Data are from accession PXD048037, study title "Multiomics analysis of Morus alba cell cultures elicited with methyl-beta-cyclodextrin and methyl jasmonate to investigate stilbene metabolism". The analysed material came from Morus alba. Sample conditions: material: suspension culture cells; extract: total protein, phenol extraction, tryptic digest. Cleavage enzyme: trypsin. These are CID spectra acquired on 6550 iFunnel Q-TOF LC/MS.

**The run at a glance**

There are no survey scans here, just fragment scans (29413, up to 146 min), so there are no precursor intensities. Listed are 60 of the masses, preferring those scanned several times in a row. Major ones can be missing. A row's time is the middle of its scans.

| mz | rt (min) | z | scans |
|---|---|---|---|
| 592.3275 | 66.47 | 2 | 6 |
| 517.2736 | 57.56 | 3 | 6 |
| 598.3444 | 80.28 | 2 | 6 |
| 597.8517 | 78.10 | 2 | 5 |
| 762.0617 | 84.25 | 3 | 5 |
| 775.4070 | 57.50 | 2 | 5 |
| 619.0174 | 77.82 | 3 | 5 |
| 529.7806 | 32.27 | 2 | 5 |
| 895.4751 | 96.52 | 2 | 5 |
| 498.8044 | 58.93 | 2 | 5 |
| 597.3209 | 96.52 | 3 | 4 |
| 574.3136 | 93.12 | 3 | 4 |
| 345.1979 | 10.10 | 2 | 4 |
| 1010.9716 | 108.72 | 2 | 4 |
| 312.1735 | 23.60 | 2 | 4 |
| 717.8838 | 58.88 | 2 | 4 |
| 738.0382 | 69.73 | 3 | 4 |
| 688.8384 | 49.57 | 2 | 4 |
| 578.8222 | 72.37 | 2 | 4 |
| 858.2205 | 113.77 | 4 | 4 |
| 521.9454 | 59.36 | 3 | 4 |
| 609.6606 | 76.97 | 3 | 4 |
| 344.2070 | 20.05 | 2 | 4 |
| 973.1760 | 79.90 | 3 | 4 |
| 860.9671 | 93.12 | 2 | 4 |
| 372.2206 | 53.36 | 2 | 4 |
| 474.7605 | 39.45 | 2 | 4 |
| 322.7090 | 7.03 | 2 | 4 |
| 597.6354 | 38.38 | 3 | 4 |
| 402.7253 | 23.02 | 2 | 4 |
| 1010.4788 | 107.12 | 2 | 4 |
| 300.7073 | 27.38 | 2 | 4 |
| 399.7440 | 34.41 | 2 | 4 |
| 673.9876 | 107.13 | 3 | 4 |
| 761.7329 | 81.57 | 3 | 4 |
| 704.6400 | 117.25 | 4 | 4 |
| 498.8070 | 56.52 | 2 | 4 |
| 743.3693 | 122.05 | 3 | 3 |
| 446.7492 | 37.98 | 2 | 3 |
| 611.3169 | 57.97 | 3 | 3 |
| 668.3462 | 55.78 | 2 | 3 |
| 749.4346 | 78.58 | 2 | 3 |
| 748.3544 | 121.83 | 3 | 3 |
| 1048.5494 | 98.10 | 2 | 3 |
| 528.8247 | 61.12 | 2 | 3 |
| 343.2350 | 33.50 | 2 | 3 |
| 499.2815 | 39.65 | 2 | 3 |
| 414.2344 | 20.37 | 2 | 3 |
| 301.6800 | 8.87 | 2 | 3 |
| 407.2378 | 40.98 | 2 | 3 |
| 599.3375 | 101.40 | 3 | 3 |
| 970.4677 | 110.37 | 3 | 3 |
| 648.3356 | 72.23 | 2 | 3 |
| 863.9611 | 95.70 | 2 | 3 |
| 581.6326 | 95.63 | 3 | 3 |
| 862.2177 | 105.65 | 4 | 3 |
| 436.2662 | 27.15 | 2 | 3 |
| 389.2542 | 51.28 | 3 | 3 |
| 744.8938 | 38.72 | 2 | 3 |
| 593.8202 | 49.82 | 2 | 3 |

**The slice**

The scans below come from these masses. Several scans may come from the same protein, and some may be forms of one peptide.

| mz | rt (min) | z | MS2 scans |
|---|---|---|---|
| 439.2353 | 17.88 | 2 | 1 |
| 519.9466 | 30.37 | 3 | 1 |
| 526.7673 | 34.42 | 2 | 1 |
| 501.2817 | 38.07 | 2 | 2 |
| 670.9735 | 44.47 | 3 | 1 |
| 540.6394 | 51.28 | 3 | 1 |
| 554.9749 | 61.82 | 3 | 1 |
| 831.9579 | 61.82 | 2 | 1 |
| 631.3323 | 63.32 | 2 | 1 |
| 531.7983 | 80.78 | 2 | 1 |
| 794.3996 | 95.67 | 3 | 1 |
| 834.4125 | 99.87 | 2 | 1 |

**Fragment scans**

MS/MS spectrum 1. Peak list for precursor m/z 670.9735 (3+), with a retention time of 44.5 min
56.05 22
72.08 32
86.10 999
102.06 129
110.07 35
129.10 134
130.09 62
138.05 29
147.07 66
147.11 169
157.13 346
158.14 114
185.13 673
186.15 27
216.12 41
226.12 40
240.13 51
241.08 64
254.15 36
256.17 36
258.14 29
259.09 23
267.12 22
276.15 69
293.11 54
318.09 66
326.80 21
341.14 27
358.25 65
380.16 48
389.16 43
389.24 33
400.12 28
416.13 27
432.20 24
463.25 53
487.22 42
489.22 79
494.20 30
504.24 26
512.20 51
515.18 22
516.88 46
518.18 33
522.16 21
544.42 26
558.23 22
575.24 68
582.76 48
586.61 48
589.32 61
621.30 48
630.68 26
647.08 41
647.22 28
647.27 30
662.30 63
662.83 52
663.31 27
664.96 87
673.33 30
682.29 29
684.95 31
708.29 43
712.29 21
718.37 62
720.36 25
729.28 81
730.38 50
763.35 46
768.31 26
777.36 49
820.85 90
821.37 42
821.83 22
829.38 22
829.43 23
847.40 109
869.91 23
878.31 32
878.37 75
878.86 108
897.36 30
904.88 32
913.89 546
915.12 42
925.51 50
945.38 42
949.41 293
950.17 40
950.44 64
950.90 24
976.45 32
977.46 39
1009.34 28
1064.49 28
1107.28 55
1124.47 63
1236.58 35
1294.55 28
Candidate: LAADDKYEEEEEEALEK
Chance of being right: 99%
Fragment ions:
  86.10 immonium L/I
  102.06 immonium E
  147.11 y1
  157.13 a2
  185.13 b2
  256.17 b3
  258.14 y2-H2O
  259.09 EE internal
  276.15 y2
  293.11 YE internal
  389.24 y3
  582.76 b10++
  589.32 y5
  647.27 b11++
  664.96 prec-H2O+++
  718.37 y6
  763.35 y12++
  820.85 y13++
  829.38 y7-H2O
  847.40 y7
  878.37 y14++
  904.88 y15-H2O++
  913.89 y15++
  949.41 y16++
  976.45 y8

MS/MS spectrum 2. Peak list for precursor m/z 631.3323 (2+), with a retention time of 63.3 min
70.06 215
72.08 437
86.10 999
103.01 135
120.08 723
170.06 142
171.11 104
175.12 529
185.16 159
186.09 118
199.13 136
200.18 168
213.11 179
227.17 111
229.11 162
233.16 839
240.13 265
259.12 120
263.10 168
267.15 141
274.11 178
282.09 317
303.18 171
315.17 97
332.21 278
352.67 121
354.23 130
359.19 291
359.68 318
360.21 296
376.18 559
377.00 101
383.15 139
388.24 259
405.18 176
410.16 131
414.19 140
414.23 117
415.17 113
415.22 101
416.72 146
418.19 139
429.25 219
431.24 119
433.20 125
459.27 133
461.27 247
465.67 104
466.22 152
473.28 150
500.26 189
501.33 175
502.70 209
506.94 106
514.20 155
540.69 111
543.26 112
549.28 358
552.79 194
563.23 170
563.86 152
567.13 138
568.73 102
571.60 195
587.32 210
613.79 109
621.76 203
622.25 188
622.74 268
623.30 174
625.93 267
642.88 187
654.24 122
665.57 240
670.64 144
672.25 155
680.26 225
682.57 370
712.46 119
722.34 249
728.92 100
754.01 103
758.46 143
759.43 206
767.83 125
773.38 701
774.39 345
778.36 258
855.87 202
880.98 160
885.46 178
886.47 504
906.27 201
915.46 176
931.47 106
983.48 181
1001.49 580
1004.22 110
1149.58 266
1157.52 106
Candidate: IFDLGENLGQR
Chance of being right: 99%
Fragment ions:
  86.10 immonium L/I
  120.08 immonium F
  175.12 y1
  233.16 a2
  303.18 y2
  376.18 b3
  414.19 LGEN internal
  473.28 y4
  587.32 y5
  773.38 y7
  886.47 y8
  983.48 y9-H2O
  1001.49 y9

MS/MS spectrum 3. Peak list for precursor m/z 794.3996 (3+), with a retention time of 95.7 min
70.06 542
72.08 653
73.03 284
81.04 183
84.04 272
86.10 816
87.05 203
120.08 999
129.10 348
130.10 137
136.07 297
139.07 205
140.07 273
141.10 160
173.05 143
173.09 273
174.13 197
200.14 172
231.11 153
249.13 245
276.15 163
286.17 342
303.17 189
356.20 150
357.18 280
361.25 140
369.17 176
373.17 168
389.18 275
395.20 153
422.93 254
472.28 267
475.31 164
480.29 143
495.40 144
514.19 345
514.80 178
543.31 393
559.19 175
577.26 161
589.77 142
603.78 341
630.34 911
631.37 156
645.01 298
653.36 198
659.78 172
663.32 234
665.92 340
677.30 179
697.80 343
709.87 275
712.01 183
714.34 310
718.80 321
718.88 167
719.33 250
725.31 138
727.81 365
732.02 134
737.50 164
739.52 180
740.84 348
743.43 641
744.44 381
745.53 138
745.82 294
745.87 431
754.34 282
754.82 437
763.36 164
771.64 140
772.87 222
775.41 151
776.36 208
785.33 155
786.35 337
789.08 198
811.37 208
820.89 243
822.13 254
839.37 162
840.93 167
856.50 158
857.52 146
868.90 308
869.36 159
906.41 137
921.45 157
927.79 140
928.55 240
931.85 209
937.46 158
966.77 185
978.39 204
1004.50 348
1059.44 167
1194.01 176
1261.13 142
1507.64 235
Candidate: TGNELAKDDDFFTALISAPVEK
Chance of being right: 90%
Fragment ions:
  70.06 immonium P
  72.08 immonium V
  84.04 immonium E-H2O
  86.10 immonium L/I
  120.08 immonium F
  129.10 y1-H2O
  276.15 y2
  357.18 NEL internal
  472.28 y4
  514.80 y10++
  543.31 y5
  603.78 b11++
  630.34 y6
  653.36 y12-NH3++
  677.30 b12++
  718.80 b13-H2O++
  727.81 b13++
  743.43 y7
  754.34 b14-H2O++
  754.82 b14-NH3++
  763.36 b14++
  811.37 b15-NH3++
  856.50 y8
  1059.44 b10
  1507.64 b14-H2O

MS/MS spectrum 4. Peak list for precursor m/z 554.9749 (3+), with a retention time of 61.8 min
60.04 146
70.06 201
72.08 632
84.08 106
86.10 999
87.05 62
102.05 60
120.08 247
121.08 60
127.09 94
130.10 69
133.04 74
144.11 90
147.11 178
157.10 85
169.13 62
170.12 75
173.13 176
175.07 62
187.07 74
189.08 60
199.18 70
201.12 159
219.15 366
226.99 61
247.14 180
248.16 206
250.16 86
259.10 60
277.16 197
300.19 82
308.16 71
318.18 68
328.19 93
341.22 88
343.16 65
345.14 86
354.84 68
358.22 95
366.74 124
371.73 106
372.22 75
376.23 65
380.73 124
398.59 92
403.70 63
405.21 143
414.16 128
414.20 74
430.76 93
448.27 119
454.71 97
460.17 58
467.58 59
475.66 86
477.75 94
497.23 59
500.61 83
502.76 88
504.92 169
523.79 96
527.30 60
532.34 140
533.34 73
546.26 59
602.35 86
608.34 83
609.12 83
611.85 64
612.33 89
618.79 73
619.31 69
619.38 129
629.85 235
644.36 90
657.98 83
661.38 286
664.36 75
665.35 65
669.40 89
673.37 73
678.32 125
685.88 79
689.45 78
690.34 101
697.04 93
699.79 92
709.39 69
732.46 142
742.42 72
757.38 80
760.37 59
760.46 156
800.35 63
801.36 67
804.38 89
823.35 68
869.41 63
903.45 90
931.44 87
Candidate: YIVENANVVETIK[+43.0058]K
Chance of being right: 85%
Alternative assignments: YIVENANVVETIKK[+43.0058] (confidence 5%)
Localization is not certain.
Fragment ions under the best match:
  72.08 immonium V
  84.08 immonium K-NH3
  86.10 immonium L/I
  87.05 immonium N
  147.11 y1
  277.16 b2
  343.16 VEN internal
  371.73 y6-H2O++
  372.22 y6-NH3++
  376.23 b3
  380.73 y6++
  532.34 y4
  619.31 b5
  644.36 y11++
  661.38 y5
  690.34 b6
  760.46 y6
  804.38 b7
  903.45 b8

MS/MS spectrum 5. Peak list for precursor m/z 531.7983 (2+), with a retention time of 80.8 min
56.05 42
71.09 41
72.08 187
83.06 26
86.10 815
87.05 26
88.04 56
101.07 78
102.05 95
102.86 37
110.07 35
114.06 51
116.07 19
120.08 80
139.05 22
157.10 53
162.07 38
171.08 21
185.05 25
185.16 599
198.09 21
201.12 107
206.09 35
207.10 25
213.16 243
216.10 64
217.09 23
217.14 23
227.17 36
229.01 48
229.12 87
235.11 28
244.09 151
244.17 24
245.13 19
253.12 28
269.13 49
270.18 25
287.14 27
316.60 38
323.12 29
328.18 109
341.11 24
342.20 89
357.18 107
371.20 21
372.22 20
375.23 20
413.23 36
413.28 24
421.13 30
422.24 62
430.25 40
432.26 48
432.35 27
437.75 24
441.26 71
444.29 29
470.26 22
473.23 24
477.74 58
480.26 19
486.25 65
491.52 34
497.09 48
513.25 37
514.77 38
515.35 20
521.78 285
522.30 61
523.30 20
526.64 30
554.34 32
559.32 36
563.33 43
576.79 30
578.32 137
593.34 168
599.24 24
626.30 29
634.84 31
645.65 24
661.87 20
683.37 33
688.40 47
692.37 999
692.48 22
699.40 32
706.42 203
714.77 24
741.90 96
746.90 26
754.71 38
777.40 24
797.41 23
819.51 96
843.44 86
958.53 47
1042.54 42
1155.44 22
Candidate: NEILAFLSR
Chance of being right: 99%
Fragment ions:
  86.10 immonium L/I
  102.05 immonium E
  120.08 immonium F
  216.10 a2
  244.09 b2
  357.18 b3
  375.23 y3
  470.26 b4
  522.30 y4
  523.30 prec-NH3++
  593.34 y5
  688.40 y6-H2O
  706.42 y6
  819.51 y7

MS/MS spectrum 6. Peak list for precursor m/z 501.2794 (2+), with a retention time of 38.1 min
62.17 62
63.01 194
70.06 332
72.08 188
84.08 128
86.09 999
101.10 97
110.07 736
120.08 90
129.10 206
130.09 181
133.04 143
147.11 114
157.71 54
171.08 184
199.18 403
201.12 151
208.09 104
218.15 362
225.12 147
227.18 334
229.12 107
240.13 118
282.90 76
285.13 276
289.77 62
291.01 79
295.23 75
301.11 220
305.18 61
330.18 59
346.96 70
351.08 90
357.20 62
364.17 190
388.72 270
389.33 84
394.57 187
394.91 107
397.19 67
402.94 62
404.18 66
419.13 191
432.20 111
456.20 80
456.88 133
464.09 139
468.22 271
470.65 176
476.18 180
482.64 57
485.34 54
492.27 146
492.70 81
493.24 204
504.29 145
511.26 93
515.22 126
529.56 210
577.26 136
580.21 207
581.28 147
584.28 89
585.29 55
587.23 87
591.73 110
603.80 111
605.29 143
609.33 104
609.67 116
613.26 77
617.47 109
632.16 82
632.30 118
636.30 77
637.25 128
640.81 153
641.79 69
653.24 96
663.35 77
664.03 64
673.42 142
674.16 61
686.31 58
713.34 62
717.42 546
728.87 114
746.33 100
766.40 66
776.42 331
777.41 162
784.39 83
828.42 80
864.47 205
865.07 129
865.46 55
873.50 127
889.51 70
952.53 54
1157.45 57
Candidate: HFGEILSAK
Chance of being right: 90%
Fragment ions:
  86.09 immonium L/I
  110.07 immonium H
  120.08 immonium F
  129.10 y1-H2O
  130.09 y1-NH3
  147.11 y1
  218.15 y2
  285.13 b2
  305.18 y3
  492.27 prec-H2O++
  584.28 b5
  717.42 y7
  784.39 b7
  864.47 y8

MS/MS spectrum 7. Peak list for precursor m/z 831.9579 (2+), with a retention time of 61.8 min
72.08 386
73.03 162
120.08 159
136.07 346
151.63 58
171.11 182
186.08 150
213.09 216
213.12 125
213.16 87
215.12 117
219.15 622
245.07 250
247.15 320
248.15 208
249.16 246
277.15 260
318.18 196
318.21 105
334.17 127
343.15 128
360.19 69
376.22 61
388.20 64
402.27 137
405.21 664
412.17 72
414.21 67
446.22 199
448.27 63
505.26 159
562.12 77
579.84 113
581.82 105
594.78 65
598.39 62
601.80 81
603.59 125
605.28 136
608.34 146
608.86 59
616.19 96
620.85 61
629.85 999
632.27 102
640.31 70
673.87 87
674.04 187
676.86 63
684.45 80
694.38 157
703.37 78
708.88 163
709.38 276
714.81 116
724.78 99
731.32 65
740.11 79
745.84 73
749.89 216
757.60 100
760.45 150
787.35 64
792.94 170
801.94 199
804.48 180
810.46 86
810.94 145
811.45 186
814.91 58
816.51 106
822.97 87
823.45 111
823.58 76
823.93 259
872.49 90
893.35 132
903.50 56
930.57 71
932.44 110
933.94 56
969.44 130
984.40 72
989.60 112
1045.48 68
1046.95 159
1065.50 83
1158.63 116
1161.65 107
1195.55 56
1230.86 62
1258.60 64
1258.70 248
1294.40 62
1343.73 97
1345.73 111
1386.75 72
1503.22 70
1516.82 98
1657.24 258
Candidate: YIVENANVVETIK[+43.0058]K
Chance of being right: 35%
Alternative assignments: YIVENANVVETIKK[+43.0058] (confidence 5%)
Localization is not certain.
Fragment ions under the best match:
  72.08 immonium V
  136.07 immonium Y
  249.16 a2
  277.15 b2
  318.21 y2
  376.22 b3
  505.26 b4
  749.89 b13-H2O++
  760.45 y6
  787.35 b7-NH3
  823.45 prec-NH3++
  1158.63 y10
  1386.75 y12

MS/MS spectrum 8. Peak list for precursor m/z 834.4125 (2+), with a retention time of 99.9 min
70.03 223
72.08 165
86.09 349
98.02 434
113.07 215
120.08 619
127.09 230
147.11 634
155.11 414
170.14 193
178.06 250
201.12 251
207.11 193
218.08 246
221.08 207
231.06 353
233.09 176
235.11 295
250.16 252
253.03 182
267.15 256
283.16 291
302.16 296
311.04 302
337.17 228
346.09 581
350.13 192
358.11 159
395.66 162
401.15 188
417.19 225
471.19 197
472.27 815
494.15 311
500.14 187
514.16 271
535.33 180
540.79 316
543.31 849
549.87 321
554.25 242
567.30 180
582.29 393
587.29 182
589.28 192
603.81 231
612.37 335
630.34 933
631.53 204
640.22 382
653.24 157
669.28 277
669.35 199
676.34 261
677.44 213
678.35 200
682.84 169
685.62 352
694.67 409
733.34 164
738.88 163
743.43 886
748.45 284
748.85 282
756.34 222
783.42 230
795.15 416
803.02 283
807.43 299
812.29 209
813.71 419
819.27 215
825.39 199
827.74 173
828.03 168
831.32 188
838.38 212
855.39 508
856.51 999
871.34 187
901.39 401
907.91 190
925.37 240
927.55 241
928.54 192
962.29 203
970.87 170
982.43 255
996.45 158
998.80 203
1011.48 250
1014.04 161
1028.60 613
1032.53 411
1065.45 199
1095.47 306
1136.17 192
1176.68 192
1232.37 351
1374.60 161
Compared with scan 3, this peptide measures about 713.37 Da lighter. The peaks in common include that scan's y4, y5, y6, y7 and y8.
Candidate: DDDFFTALISAPVEK
Chance of being right: 99%
Fragment ions:
  72.08 immonium V
  86.09 immonium L/I
  120.08 immonium F
  231.06 b2
  346.09 b3
  472.27 y4
  543.31 y5
  630.34 y6
  640.22 b5
  743.43 y7
  825.39 prec-H2O++
  856.51 y8
  927.55 y9
  1028.60 y10

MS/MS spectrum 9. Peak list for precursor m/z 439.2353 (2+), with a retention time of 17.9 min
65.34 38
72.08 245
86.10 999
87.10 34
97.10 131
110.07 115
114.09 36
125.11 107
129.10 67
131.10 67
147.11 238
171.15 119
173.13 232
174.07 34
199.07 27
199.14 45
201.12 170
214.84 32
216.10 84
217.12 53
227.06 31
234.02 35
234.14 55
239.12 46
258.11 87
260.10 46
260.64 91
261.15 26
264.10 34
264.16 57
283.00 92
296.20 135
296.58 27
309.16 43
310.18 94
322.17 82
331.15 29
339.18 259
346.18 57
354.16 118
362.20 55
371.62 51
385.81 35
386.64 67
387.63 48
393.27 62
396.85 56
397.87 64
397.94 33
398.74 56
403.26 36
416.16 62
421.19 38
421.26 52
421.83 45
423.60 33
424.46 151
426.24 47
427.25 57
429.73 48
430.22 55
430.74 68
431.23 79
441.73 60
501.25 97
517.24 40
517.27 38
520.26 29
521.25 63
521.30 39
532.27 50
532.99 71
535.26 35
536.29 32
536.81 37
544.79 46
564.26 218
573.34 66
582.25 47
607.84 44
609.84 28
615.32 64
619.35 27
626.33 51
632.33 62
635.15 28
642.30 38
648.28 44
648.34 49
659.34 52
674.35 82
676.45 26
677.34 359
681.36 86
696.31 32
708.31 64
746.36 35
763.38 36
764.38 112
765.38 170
Candidate: LSIDSQSK
Chance of being right: 98%
Fragment ions:
  86.10 immonium L/I
  147.11 y1
  173.13 a2
  201.12 b2
  217.12 y2-NH3
  234.14 y2
  296.20 b3-H2O
  339.18 y6++
  362.20 y3
  430.22 prec-H2O++
  431.23 y4-H2O
  564.26 y5
  659.34 y6-H2O
  677.34 y6
  746.36 y7-H2O
  764.38 y7

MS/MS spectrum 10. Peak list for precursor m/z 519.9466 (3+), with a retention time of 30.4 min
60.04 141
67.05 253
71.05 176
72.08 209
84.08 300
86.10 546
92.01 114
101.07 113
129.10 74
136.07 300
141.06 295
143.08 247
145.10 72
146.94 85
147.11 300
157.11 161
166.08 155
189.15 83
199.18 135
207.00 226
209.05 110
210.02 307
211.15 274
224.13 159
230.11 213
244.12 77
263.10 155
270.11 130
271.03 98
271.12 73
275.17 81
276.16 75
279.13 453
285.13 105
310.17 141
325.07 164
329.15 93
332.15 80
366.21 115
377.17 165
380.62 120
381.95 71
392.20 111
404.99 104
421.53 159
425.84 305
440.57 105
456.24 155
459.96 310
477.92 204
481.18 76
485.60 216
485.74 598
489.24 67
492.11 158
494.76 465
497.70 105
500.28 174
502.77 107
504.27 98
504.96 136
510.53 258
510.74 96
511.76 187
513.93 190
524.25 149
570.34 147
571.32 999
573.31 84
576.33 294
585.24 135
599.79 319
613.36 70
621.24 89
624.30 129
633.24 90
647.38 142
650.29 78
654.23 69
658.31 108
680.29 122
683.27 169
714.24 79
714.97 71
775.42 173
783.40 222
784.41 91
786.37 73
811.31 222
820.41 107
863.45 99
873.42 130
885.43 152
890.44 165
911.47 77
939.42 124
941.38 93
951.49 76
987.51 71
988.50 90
Candidate: RTELAPDQASQTIK
Chance of being right: 99%
Fragment ions:
  86.10 immonium L/I
  101.07 immonium Q
  147.11 y1
  392.20 b7++
  456.24 b8++
  485.74 y9-NH3++
  500.28 b4
  571.32 b5
  576.33 y5
  647.38 y6
  775.42 y7
  783.40 b7
  873.42 y8-NH3
  890.44 y8
  911.47 b8
  987.51 y9

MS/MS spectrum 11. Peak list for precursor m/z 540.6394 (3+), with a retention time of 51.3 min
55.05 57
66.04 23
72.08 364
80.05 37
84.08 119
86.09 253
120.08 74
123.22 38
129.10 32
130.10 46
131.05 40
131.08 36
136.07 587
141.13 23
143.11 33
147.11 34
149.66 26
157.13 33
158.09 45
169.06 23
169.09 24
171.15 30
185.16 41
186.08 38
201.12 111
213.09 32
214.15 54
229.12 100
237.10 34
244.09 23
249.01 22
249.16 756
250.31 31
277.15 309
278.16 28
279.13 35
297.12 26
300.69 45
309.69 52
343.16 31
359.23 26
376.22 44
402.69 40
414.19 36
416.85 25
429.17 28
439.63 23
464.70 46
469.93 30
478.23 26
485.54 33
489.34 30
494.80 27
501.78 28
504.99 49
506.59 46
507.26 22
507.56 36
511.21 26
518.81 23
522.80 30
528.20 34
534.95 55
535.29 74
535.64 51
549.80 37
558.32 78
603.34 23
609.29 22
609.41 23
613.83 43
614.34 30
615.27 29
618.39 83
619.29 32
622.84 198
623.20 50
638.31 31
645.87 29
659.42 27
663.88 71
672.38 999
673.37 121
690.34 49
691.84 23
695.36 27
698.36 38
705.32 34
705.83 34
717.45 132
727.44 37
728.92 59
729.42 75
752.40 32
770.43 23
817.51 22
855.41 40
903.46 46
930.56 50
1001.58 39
Against scan 4, this peptide measures about 43.01 Da lighter. Recurring here: that scan's b2, b3, b6, b8 and y1. Shifted by that mass, divided by the ion's charge: scan 4's y4 to 489.34, y5 to 618.39, y6 to 717.45, y6++ to 359.23, y11++ to 622.84.
Candidate: YIVENANVVETIKK
Chance of being right: 99%
Fragment ions:
  72.08 immonium V
  84.08 immonium K-NH3
  86.09 immonium L/I
  129.10 y1-H2O
  136.07 immonium Y
  147.11 y1
  249.16 a2
  277.15 b2
  300.69 y5-H2O++
  309.69 y5++
  359.23 y6++
  376.22 b3
  414.19 VENA internal
  429.17 ENAN internal
  489.34 y4
  534.95 prec-NH3+++
  535.29 prec-NH3+++ iso1
  549.80 y10-NH3++
  558.32 y10++
  613.83 y11-H2O++
  614.34 y11-NH3++
  618.39 y5
  619.29 b5
  622.84 y11++
  663.88 y12-NH3++
  672.38 y12++
  690.34 b6
  717.45 y6
  728.92 y13++
  729.42 y13++ iso1
  903.46 b8
  930.56 y8
  1001.58 y9

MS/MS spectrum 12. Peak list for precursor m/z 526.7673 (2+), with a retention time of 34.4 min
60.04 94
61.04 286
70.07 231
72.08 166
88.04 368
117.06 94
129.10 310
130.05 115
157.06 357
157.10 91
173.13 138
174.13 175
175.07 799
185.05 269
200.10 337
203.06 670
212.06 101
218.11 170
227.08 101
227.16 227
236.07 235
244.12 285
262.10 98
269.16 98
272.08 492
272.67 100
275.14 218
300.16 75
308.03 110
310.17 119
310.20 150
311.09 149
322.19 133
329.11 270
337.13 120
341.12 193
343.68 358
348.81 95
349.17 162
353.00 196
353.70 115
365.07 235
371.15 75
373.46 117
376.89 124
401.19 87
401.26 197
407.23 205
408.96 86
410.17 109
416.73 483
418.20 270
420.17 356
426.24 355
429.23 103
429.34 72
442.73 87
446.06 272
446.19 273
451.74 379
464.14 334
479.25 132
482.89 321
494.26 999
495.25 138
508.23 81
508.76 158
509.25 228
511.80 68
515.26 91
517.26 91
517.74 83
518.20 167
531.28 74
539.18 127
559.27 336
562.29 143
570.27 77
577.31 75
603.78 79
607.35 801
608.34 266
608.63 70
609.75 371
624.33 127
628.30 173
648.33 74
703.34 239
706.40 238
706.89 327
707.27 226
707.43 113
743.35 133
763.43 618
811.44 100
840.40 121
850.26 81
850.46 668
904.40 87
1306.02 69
Candidate: DSSGVLSPYK
Chance of being right: 99%
Fragment ions:
  60.04 immonium S
  72.08 immonium V
  88.04 a1
  175.07 a2
  185.05 b2-H2O
  203.06 b2
  262.10 a3
  272.08 b3-H2O
  310.17 y2
  329.11 b4-H2O
  407.23 y3
  416.73 y8-H2O++
  446.19 b5
  494.26 y4
  559.27 b6
  607.35 y5
  628.30 b7-H2O
  706.40 y6
  743.35 b8
  763.43 y7
  850.46 y8

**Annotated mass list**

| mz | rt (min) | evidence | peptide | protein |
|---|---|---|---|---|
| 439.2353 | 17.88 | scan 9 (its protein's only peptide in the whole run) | LSIDSQSK | YTH domain-containing family protein (W9RKE2) (rests on one peptide) |
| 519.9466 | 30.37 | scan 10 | RTELAPDQASQTIK | EF-hand domain-containing protein (W9S6W9) |
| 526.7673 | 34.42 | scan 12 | DSSGVLSPYK | CAD1 |
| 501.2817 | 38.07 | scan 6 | HFGEILSAK | Dienelactone hydrolase domain-containing protein (W9RU07) |
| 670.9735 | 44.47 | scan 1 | LAADDKYEEEEEEALEK | CHI3 |
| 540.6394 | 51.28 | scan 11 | YIVENANVVETIKK | CHI3 |
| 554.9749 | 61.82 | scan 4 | YIVENANVVETIK[+43.0058]K (site uncertain) | CHI3 |
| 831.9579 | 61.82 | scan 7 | YIVENANVVETIK[+43.0058]K (only a guess) | CHI3, if the peptide is right |
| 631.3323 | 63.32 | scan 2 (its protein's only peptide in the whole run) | IFDLGENLGQR | RNA helicase (W9RX56) (rests on one peptide) |
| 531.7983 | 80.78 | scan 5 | NEILAFLSR | Sucrose synthase (W9S3U8) |
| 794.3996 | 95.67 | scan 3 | TGNELAKDDDFFTALISAPVEK | CHI3 |
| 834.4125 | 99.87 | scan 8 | DDDFFTALISAPVEK | CHI3 |

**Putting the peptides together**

- Scans 1, 3, 4, 8 and 11: 4 peptides of Chalcone-flavonone isomerase family protein (CHI3, A0A0M4KLL4, Morus alba). These scans cover residues 64-85, 112-128 and 169-182 of its 208 residues. Scan 7 may belong here too.